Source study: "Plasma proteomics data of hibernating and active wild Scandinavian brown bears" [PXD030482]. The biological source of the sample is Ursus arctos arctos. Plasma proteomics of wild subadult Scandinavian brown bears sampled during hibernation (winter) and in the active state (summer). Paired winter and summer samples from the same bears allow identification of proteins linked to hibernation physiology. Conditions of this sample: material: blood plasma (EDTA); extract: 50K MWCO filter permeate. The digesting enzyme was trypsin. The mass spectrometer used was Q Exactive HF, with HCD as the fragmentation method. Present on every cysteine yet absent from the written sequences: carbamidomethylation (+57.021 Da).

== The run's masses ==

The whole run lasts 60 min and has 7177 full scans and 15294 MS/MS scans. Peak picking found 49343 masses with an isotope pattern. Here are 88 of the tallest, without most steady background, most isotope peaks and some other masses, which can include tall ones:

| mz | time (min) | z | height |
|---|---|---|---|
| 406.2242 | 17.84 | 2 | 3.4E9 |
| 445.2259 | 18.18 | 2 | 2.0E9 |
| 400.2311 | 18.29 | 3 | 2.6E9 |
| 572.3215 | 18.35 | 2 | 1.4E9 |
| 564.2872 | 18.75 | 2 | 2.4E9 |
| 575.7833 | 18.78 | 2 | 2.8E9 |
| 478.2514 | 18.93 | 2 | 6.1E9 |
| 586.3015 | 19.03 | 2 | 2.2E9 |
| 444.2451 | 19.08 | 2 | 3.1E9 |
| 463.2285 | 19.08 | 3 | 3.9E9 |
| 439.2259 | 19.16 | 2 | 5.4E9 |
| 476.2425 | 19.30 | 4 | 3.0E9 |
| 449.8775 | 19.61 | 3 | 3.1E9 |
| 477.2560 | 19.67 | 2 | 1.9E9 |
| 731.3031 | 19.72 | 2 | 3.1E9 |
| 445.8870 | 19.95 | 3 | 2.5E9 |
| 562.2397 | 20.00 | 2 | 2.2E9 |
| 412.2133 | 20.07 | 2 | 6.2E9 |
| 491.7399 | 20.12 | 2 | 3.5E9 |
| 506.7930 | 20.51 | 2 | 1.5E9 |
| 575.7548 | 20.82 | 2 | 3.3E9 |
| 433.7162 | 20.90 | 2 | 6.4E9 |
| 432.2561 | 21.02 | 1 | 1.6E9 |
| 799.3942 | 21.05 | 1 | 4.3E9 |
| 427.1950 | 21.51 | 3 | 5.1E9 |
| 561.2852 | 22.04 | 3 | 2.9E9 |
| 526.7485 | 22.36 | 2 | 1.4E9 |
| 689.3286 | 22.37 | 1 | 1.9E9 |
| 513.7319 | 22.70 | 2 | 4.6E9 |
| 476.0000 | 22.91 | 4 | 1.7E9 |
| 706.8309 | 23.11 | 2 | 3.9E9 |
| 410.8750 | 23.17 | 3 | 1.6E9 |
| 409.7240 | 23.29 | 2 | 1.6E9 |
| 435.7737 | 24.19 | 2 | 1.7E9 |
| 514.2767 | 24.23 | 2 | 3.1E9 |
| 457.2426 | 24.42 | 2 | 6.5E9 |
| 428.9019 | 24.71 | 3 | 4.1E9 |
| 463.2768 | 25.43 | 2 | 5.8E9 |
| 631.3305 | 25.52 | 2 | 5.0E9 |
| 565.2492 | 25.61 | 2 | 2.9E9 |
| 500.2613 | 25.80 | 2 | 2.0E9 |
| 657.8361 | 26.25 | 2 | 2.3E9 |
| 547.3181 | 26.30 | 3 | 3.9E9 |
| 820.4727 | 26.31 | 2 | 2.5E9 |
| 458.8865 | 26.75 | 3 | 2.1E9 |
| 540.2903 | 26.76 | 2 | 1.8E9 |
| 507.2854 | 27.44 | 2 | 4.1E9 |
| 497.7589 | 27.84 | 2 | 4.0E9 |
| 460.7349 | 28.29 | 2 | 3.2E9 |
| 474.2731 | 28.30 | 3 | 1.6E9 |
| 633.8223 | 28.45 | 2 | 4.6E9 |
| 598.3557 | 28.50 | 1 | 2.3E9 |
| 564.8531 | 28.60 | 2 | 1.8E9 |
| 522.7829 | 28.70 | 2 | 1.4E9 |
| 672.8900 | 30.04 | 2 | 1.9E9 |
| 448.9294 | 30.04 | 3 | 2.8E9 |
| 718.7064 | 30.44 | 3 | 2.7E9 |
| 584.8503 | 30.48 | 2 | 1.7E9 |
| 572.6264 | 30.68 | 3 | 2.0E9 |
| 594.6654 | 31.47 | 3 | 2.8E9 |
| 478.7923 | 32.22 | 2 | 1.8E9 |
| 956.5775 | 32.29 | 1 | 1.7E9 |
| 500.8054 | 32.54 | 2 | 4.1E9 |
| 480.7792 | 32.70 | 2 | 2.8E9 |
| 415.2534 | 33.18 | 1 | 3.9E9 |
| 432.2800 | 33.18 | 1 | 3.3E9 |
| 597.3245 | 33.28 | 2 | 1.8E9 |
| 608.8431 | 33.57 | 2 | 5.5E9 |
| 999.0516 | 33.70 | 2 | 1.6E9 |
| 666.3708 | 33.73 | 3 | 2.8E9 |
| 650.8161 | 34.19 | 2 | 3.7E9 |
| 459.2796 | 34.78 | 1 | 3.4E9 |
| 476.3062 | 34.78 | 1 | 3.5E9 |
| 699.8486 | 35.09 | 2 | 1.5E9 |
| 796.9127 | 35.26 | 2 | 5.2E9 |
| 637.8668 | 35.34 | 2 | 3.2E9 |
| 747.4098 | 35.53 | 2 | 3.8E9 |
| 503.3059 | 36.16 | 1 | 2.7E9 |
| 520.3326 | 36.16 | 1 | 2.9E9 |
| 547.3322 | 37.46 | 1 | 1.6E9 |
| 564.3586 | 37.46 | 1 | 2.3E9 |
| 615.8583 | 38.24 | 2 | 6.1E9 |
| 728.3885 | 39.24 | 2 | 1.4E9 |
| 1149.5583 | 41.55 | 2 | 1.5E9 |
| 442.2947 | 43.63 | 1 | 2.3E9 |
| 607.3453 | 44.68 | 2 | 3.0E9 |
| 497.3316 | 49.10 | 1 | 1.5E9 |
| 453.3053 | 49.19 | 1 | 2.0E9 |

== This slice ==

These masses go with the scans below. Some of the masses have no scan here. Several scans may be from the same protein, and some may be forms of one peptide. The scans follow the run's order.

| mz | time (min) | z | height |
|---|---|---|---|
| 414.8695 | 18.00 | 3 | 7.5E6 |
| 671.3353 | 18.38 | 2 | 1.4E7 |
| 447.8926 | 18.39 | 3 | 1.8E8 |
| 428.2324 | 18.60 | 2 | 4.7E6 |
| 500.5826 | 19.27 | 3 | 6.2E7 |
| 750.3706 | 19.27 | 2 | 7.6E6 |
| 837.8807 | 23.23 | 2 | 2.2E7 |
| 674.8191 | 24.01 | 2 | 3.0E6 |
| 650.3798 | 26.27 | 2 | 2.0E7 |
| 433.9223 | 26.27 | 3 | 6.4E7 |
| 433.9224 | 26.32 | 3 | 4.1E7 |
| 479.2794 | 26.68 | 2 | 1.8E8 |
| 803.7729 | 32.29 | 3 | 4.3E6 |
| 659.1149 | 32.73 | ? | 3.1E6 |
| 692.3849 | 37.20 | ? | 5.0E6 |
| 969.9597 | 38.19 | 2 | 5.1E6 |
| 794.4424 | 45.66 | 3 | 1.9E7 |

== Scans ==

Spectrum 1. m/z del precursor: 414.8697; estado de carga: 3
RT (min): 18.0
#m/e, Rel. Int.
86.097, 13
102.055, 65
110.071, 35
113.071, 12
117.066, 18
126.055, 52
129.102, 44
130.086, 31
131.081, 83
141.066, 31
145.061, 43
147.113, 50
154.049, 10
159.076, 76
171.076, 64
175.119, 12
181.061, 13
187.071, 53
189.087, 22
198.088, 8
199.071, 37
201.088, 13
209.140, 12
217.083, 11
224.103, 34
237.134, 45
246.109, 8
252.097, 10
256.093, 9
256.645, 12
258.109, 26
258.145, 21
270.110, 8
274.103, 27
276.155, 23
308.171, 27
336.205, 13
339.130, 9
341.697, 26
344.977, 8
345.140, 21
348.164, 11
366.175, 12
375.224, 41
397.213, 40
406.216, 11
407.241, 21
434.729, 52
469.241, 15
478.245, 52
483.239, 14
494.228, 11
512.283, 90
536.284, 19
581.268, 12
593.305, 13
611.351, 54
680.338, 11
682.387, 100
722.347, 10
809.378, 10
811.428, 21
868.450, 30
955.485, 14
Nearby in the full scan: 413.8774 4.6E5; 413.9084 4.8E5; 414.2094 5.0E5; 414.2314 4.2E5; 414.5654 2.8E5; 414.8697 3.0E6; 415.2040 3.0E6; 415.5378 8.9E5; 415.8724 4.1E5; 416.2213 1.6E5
Best match: ESASGEAVHVEK (0.99)
Source protein: Alpha-2-HS-glycoprotein (AHSG, A0A384D8Z2, Ursus maritimus)
Fragment annotation: {"147.11": "y1 +K", "276.16": "y2 +E", "375.22": "y3 +V", "512.28": "y4 +H", "256.65": "y4²⁺", "611.35": "y5 +V", "682.39": "y6 +A", "341.70": "y6²⁺", "811.43": "y7 +E", "406.22": "y7²⁺", "868.45": "y8 +G", "434.73": "y8²⁺", "955.49": "y9 +S", "478.25": "y9²⁺", "217.08": "b2 +ES", "129.10": "y1-H2O", "130.09": "y1-NH3", "258.15": "y2-H2O", "397.21": "y7-H2O²⁺", "469.24": "y9-H2O²⁺", "199.07": "b2-H2O", "270.11": "b3-H2O", "102.06": "a1", "189.09": "a2", "117.07": "int SG-CO", "131.08": "int SA-CO", "141.07": "int SA-H2O", "145.06": "int SG", "159.08": "int SA", "187.07": "int GE", "201.09": "int EA", "209.14": "int VH-CO", "237.13": "int VH", "246.11": "int SAS", "256.09": "int SGE-H2O", "258.11": "int GEA", "274.10": "int SGE", "308.17": "int AVH", "336.21": "int VHV", "345.14": "int ASGE", "348.16": "int HVE-H2O", "366.18": "int HVE", "407.24": "int AVHV", "110.07": "immonium H"}

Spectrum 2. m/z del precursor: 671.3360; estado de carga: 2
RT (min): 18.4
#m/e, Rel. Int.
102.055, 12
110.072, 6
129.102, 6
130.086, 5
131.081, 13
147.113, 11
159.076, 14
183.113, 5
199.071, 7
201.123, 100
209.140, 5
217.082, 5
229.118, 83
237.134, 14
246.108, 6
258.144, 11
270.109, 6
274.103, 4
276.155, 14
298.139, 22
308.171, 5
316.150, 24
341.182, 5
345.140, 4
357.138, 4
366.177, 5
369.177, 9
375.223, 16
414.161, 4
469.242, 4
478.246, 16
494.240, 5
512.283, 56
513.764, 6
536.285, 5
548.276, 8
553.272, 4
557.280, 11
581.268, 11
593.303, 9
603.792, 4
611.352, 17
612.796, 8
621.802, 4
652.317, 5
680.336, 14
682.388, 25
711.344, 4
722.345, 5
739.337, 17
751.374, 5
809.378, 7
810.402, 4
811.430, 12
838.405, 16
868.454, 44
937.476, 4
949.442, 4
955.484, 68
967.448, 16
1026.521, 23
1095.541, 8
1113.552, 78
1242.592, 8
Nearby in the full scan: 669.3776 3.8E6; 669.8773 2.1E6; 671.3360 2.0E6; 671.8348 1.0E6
Against scan 1, the neutral mass is about 99.07 Da heavier. Recurring here: that scan's y3, y4, y5, y6, y7, y8, y9 and y9²⁺. Shifted by that mass: scan 1's b2 to 316.15 (b3 here).
Best match: VESASGEAVHVEK (0.99)
Source protein: Alpha-2-HS-glycoprotein (AHSG, A0A384D8Z2, Ursus maritimus)
Fragment annotation: {"147.11": "y1 +K", "276.16": "y2 +E", "375.22": "y3 +V", "512.28": "y4 +H", "611.35": "y5 +V", "682.39": "y6 +A", "811.43": "y7 +E", "868.45": "y8 +G", "955.48": "y9 +S", "478.25": "y9²⁺", "1026.52": "y10 +A", "513.76": "y10²⁺", "1113.55": "y11 +S", "557.28": "y11²⁺", "1242.59": "y12 +E", "621.80": "y12²⁺", "229.12": "b2 +VE", "316.15": "b3 +S", "967.45": "b10", "129.10": "y1-H2O", "130.09": "y1-NH3", "258.14": "y2-H2O", "937.48": "y9-H2O", "469.24": "y9-H2O²⁺", "1095.54": "y11-H2O", "548.28": "y11-H2O²⁺", "612.80": "y12-H2O²⁺", "298.14": "b3-H2O", "369.18": "b4-H2O", "949.44": "b10-H2O", "201.12": "a2", "131.08": "int SA-CO", "159.08": "int SA", "199.07": "int ES-H2O", "209.14": "int VH-CO", "217.08": "int ES", "237.13": "int VH", "246.11": "int SAS", "274.10": "int SGE", "308.17": "int AVH", "345.14": "int ASGE", "366.18": "int HVE", "102.06": "immonium E", "110.07": "immonium H"}

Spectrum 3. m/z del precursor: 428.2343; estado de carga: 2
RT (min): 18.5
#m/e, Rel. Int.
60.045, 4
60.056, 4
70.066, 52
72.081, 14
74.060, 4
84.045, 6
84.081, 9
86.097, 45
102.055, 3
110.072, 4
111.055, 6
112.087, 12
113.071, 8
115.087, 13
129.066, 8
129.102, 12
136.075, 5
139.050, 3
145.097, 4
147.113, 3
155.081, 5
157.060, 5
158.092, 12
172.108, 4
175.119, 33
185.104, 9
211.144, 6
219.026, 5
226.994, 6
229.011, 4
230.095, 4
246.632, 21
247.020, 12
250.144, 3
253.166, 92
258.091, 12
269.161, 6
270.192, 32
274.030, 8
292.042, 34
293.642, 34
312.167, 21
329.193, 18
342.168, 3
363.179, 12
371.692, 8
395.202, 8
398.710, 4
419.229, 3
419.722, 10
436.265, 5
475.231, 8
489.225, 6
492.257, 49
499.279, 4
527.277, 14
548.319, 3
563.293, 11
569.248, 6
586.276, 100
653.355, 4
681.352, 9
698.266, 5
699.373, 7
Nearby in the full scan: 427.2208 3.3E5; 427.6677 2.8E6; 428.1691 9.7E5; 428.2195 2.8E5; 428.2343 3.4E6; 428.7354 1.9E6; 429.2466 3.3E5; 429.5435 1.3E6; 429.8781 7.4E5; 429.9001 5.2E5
Best match: LRPCPGR (0.98)
Source protein: Alpha-2-HS-glycoprotein (AHSG, A0A384D8Z2, Ursus maritimus)
Fragment annotation: {"175.12": "y1 +R", "329.19": "y3 +PG", "489.23": "y4 +C", "586.28": "y5 +P", "293.64": "y5²⁺", "371.69": "y6²⁺ +R", "270.19": "b2 +LR", "527.28": "b4 +PC", "681.35": "b6 +PG", "158.09": "y1-NH3", "312.17": "y3-NH3", "569.25": "y5-NH3", "363.18": "y6-NH3²⁺", "253.17": "b2-NH3", "499.28": "a4", "653.36": "a6", "419.23": "p-H2O²⁺", "419.72": "p-NH3²⁺", "155.08": "int PG", "230.10": "int PC-CO", "258.09": "int PC", "70.07": "immonium P", "86.10": "immonium L/I", "112.09": "immonium R-NH3"}

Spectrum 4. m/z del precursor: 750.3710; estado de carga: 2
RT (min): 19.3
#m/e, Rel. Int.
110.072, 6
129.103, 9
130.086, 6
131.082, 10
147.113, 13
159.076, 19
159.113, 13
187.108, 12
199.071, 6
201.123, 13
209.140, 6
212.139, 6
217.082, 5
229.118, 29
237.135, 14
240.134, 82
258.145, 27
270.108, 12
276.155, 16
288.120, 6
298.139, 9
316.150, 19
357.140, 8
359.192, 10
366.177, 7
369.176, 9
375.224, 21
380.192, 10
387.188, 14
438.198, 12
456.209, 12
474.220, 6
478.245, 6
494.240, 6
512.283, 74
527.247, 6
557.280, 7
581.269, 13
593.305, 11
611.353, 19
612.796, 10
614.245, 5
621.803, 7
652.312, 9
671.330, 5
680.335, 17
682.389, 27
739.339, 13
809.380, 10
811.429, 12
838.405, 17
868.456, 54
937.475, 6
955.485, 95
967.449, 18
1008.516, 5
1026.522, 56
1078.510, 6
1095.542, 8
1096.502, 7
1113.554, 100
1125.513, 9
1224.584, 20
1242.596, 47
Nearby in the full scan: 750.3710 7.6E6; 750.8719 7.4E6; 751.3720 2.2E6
Compared with scan 2, the neutral mass is about 158.07 Da heavier. The peaks in common include scan 2's y8, y9, y9²⁺, y10, y11, y11²⁺, y12 and y12²⁺. Shifted by that mass: that scan's b2 to 387.19 (b4 here), b3 to 474.22 (b5 here), b10 to 1125.51 (b12 here).
Best match: ASVESASGEAVHVEK (0.99)
Source protein: Alpha-2-HS-glycoprotein (AHSG, A0A384D8Z2, Ursus maritimus)
Fragment annotation: {"147.11": "y1 +K", "276.16": "y2 +E", "375.22": "y3 +V", "512.28": "y4 +H", "611.35": "y5 +V", "682.39": "y6 +A", "811.43": "y7 +E", "868.46": "y8 +G", "955.49": "y9 +S", "478.25": "y9²⁺", "1026.52": "y10 +A", "1113.55": "y11 +S", "557.28": "y11²⁺", "1242.60": "y12 +E", "621.80": "y12²⁺", "671.33": "y13²⁺ +V", "159.08": "b2 +AS", "258.15": "b3 +V", "387.19": "b4 +E", "474.22": "b5 +S", "1125.51": "b12", "1224.58": "b13 +V", "612.80": "b13²⁺", "129.10": "y1-H2O", "130.09": "y1-NH3", "937.48": "y9-H2O", "1008.52": "y10-H2O", "1095.54": "y11-H2O", "240.13": "b3-H2O", "369.18": "b4-H2O", "456.21": "b5-H2O", "527.25": "b6-H2O", "131.08": "a2", "359.19": "a4", "159.11": "int SV-CO", "187.11": "int SV", "199.07": "int ES-H2O", "201.12": "int VE-CO", "209.14": "int VH-CO", "217.08": "int ES", "229.12": "int VE", "237.14": "int VH", "270.11": "int ESA-H2O", "288.12": "int ESA", "298.14": "int SVE-H2O", "316.15": "int SVE", "366.18": "int HVE", "110.07": "immonium H"}

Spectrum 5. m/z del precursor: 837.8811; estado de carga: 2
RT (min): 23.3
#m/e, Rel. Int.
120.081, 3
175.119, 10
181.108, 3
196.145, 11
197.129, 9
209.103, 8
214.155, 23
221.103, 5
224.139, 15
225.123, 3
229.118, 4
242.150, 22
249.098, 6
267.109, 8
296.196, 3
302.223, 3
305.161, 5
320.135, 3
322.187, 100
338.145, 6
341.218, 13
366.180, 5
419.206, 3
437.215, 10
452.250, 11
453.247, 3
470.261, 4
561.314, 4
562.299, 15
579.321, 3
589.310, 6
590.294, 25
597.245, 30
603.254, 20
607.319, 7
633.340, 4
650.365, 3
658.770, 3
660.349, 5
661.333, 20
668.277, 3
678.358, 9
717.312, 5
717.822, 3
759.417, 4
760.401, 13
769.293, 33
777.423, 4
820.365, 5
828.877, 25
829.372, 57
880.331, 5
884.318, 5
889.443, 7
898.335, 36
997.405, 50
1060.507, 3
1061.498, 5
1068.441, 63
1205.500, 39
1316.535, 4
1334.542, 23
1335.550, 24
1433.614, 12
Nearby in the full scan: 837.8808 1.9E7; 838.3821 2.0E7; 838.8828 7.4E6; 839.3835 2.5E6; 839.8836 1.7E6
Best match: QLVEHAVEGDCDFR (0.99)
Source protein: Alpha-2-HS-glycoprotein (AHSG, A0A384D8Z2, Ursus maritimus)
Fragment annotation: {"175.12": "y1 +R", "322.19": "y2 +F", "437.22": "y3 +D", "597.25": "y4 +C", "769.29": "y6 +GD", "898.34": "y7 +E", "997.41": "y8 +V", "1068.44": "y9 +A", "1205.50": "y10 +H", "603.25": "y10²⁺", "1334.54": "y11 +E", "1433.61": "y12 +V", "717.31": "y12²⁺", "242.15": "b2 +QL", "341.22": "b3 +V", "470.26": "b4 +E", "607.32": "b5 +H", "678.36": "b6 +A", "777.42": "b7 +V", "305.16": "y2-NH3", "419.21": "y3-H2O", "880.33": "y7-H2O", "1316.54": "y11-H2O", "658.77": "y11-H2O²⁺", "224.14": "b2-H2O", "225.12": "b2-NH3", "452.25": "b4-H2O", "589.31": "b5-H2O", "590.29": "b5-NH3", "660.35": "b6-H2O", "661.33": "b6-NH3", "759.42": "b7-H2O", "760.40": "b7-NH3", "889.44": "b8-NH3", "1060.51": "b10-H2O", "1061.50": "b10-NH3", "214.16": "a2", "579.32": "a5", "650.37": "a6", "828.88": "p-H2O²⁺", "829.37": "p-NH3²⁺", "181.11": "int HA-CO", "209.10": "int HA", "229.12": "int VE", "249.10": "int EH-H2O", "267.11": "int EH", "320.14": "int EHA-H2O", "338.15": "int EHA", "366.18": "int VEH", "120.08": "immonium F", "1335.55": "y11+i"}

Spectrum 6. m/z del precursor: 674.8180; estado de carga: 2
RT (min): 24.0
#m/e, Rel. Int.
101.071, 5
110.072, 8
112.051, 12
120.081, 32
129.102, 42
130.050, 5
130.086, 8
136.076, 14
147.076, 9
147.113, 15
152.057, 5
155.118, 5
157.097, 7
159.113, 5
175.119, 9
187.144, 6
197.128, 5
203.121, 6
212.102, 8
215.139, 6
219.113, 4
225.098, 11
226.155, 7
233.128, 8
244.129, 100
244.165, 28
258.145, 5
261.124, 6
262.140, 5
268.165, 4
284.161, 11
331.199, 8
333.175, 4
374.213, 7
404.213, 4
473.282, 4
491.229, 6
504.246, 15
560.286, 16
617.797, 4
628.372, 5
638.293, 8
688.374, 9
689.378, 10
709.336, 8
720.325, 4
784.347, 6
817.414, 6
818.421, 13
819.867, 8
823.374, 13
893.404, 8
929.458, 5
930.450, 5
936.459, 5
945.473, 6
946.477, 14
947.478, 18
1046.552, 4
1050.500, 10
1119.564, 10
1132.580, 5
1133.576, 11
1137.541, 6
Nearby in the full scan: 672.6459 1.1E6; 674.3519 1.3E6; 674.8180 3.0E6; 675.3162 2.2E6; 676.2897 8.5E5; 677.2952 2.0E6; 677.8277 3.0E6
Best match: NPSNLNAFCSPK (0.99)
Source protein: Complement C4-A isoform X1 (C4A, A0A8M1H0V4, Ursus maritimus)
Fragment annotation: {"147.11": "y1 +K", "244.17": "y2 +P", "331.20": "y3 +S", "491.23": "y4 +C", "638.29": "y5 +F", "709.34": "y6 +A", "823.37": "y7 +N", "936.46": "y8 +L", "1050.50": "y9 +N", "1137.54": "y10 +S", "617.80": "y11²⁺ +P", "212.10": "b2 +NP", "129.10": "y1-H2O", "130.09": "y1-NH3", "226.16": "y2-H2O", "120.08": "immonium F"}

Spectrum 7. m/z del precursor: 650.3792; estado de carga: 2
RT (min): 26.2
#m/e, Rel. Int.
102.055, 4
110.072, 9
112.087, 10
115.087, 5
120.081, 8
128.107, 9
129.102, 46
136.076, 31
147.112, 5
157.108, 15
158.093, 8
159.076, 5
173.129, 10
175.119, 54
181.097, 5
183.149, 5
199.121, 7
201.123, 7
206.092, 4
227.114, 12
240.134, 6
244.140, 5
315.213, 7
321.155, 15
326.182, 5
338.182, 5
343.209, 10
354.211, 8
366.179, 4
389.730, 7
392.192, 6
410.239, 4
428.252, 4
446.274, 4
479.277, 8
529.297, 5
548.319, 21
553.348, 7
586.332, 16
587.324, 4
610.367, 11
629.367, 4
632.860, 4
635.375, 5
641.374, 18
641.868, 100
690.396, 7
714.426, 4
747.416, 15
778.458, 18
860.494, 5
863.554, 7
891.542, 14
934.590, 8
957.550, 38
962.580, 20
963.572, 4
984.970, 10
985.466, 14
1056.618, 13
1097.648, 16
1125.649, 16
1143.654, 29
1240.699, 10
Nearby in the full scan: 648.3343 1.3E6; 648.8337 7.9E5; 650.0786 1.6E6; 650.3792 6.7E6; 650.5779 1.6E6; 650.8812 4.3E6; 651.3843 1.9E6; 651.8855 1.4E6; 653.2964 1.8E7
Best match: RSVPLGPALAYR (0.99)
Source protein: Alpha-2-HS-glycoprotein (AHSG, A0A384D8Z2, Ursus maritimus)
Fragment annotation: {"175.12": "y1 +R", "338.18": "y2 +Y", "690.40": "y6", "747.42": "y7 +G", "860.49": "y8 +L", "957.55": "y9 +P", "479.28": "y9²⁺", "1056.62": "y10 +V", "1143.65": "y11 +S", "244.14": "b2 +RS", "343.21": "b3 +V", "553.35": "b5 +PL", "610.37": "b6 +G", "354.21": "b7²⁺ +P", "778.46": "b8 +A", "389.73": "b8²⁺", "891.54": "b9 +L", "446.27": "b9²⁺", "962.58": "b10 +A", "1125.65": "b11 +Y", "157.11": "y1-H2O", "158.09": "y1-NH3", "321.16": "y2-NH3", "392.19": "y3-NH3", "227.11": "b2-NH3", "326.18": "b3-NH3", "315.21": "a3", "1097.65": "a11", "641.37": "p-H2O²⁺", "641.87": "p-NH3²⁺", "112.09": "immonium R-NH3", "136.08": "immonium Y"}

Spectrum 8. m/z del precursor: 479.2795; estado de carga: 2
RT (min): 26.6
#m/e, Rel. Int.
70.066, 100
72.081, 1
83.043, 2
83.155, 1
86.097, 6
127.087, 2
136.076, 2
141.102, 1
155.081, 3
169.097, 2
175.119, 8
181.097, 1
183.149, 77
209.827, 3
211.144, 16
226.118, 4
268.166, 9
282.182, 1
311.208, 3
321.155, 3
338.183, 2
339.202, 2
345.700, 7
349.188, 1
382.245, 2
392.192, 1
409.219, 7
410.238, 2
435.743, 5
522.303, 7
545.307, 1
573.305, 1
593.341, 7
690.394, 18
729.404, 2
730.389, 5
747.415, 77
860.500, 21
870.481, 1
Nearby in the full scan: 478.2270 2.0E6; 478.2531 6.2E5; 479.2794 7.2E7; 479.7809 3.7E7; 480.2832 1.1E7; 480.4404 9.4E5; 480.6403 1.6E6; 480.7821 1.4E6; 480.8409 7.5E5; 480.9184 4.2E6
Compared with scan 7, the neutral mass is about 342.20 Da lighter. Recurring here: scan 7's y1, y2, y6, y7 and y8. Shifted by that mass: that scan's b5 to 211.14 (b2 here), b6 to 268.17 (b3 here).
Best match: PLGPALAYR (0.99)
Source protein: Alpha-2-HS-glycoprotein (AHSG, A0A384D8Z2, Ursus maritimus)
Fragment annotation: {"175.12": "y1 +R", "338.18": "y2 +Y", "409.22": "y3 +A", "522.30": "y4 +L", "593.34": "y5 +A", "690.39": "y6 +P", "345.70": "y6²⁺", "747.42": "y7 +G", "860.50": "y8 +L", "211.14": "b2 +PL", "268.17": "b3 +G", "321.16": "y2-NH3", "392.19": "y3-NH3", "730.39": "y7-NH3", "183.15": "a2", "127.09": "int GP-CO", "141.10": "int PA-CO", "155.08": "int GP", "169.10": "int PA", "226.12": "int GPA", "282.18": "int PAL", "339.20": "int LGPA", "70.07": "immonium P", "86.10": "immonium L/I", "136.08": "immonium Y"}

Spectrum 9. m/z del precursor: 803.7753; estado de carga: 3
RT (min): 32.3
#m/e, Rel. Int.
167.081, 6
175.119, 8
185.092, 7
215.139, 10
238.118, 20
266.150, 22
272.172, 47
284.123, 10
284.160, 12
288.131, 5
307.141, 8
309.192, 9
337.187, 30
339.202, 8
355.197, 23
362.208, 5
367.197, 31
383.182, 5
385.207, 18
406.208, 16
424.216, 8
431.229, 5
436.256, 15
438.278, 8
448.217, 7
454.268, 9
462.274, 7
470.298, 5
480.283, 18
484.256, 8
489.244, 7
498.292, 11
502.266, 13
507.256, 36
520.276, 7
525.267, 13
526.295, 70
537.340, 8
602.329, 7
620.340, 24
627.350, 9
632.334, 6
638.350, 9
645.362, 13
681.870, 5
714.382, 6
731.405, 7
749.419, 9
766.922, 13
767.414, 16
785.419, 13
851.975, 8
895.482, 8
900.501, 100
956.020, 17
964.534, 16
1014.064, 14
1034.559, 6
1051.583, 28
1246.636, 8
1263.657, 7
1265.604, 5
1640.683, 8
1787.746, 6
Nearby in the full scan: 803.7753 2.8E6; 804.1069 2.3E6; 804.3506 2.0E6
Best match: no confident match

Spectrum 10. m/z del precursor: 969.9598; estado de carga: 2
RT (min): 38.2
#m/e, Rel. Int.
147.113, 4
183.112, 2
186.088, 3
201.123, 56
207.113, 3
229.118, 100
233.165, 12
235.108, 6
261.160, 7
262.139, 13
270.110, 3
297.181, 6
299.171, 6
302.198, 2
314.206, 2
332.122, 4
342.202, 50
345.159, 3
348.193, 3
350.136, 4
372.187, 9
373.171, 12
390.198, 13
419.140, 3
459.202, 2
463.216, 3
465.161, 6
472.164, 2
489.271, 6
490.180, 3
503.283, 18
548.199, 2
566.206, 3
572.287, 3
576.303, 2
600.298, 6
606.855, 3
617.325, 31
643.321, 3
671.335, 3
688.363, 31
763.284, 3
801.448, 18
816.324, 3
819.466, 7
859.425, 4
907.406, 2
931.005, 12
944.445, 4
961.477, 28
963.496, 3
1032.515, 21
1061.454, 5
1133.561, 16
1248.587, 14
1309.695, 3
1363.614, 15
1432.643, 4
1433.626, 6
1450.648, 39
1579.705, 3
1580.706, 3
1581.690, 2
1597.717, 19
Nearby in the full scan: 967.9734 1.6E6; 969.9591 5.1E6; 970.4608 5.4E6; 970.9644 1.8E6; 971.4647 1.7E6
Best match: DLLFSDDTACLANLQDK (0.99)
Source protein: Inhibitor of carbonic anhydrase isoform X1 (LOC103678998, A0A384DI55, Ursus maritimus)
Fragment annotation: {"147.11": "y1 +K", "262.14": "y2 +D", "390.20": "y3 +Q", "503.28": "y4 +L", "617.33": "y5 +N", "688.36": "y6 +A", "801.45": "y7 +L", "961.48": "y8 +C", "1032.52": "y9 +A", "1133.56": "y10 +T", "1248.59": "y11 +D", "1363.61": "y12 +D", "1450.65": "y13 +S", "1597.72": "y14 +F", "229.12": "b2 +DL", "342.20": "b3 +L", "489.27": "b4 +F", "576.30": "b5 +S", "907.41": "b8 +DDT", "372.19": "y3-H2O", "373.17": "y3-NH3", "600.30": "y5-NH3", "671.34": "y6-NH3", "944.45": "y8-NH3", "1432.64": "y13-H2O", "1433.63": "y13-NH3", "1579.71": "y14-H2O", "201.12": "a2", "314.21": "a3", "186.09": "int AN", "207.11": "int FS-CO", "233.17": "int LF-CO", "235.11": "int FS", "261.16": "int LF", "299.17": "int LAN", "332.12": "int FSD-H2O", "345.16": "int ACL", "348.19": "int LFS", "350.14": "int FSD", "419.14": "int SDDT", "459.20": "int CLAN", "463.22": "int LFSD", "465.16": "int FSDD", "1580.71": "y14-H2O+i"}

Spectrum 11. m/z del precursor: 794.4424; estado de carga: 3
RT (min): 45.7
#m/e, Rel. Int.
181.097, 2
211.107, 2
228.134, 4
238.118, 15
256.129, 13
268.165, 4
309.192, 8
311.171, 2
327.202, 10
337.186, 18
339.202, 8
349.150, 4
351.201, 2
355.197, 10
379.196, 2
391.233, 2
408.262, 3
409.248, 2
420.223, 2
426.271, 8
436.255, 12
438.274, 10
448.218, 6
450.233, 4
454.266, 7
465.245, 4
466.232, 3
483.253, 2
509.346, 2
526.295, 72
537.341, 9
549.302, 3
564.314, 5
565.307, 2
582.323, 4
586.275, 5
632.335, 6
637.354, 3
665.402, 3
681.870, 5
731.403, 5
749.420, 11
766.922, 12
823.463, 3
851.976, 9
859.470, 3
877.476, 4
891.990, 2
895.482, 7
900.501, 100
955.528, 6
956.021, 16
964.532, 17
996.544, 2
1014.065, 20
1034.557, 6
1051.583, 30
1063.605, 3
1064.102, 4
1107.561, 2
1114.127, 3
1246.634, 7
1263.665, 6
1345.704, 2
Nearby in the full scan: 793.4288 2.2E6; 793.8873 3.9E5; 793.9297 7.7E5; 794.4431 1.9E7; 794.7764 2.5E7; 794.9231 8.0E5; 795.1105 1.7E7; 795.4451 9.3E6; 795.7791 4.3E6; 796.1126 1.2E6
Best match: GPTVVQPGIAVVPDPVLRPCPGR (0.99)
Source protein: Alpha-2-HS-glycoprotein (AHSG, A0A384D8Z2, Ursus maritimus)
Fragment annotation: {"586.28": "y5", "1051.58": "y9", "526.30": "y9²⁺", "1263.67": "y11 +PD", "632.34": "y11²⁺", "681.87": "y12²⁺ +V", "731.40": "y13²⁺ +V", "766.92": "y14²⁺ +A", "823.46": "y15²⁺ +I", "851.98": "y16²⁺ +G", "900.50": "y17²⁺ +P", "964.53": "y18²⁺ +Q", "1014.07": "y19²⁺ +V", "1063.61": "y20²⁺ +V", "1114.13": "y21²⁺ +T", "256.13": "b3 +GPT", "355.20": "b4 +V", "454.27": "b5 +V", "582.32": "b6 +Q", "1034.56": "y9-NH3", "1246.63": "y11-NH3", "1345.70": "y12-NH3", "891.99": "y17-NH3²⁺", "955.53": "y18-H2O²⁺", "956.02": "y18-NH3²⁺", "238.12": "b3-H2O", "337.19": "b4-H2O", "436.26": "b5-H2O", "564.31": "b6-H2O", "228.13": "a3", "327.20": "a4", "426.27": "a5", "268.17": "int PGI", "339.20": "int PGIA", "438.27": "int PGIAV", "537.34": "int PGIAVV", "1064.10": "y20²⁺+i"}

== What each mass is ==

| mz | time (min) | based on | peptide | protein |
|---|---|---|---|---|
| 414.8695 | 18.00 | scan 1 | ESASGEAVHVEK | AHSG |
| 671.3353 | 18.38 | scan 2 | VESASGEAVHVEK | AHSG |
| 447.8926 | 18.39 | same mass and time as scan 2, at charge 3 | VESASGEAVHVEK | AHSG |
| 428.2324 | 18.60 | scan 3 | LRPCPGR | AHSG |
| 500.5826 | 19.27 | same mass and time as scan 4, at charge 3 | ASVESASGEAVHVEK | AHSG |
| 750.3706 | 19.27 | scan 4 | ASVESASGEAVHVEK | AHSG |
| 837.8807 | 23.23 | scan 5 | QLVEHAVEGDCDFR | AHSG |
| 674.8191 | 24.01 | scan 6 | NPSNLNAFCSPK | C4A |
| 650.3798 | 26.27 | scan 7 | RSVPLGPALAYR | AHSG |
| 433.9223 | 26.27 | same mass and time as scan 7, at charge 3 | RSVPLGPALAYR | AHSG |
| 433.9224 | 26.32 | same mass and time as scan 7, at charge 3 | RSVPLGPALAYR | AHSG |
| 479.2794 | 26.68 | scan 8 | PLGPALAYR | AHSG |
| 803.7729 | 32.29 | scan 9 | unknown | - |
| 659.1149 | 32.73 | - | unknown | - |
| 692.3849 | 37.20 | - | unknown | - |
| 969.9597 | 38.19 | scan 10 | DLLFSDDTACLANLQDK | Inhibitor of carbonic anhydrase isoform X1 (A0A384DI55) |
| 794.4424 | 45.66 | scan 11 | GPTVVQPGIAVVPDPVLRPCPGR | AHSG |

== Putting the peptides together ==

- Scans 1, 2, 3, 4, 5, 7, 8 and 11: 8 peptides of Alpha-2-HS-glycoprotein (AHSG, A0A384D8Z2, Ursus maritimus). These scans cover residues 17-28, 104-117 and 321-358 of its 364 residues.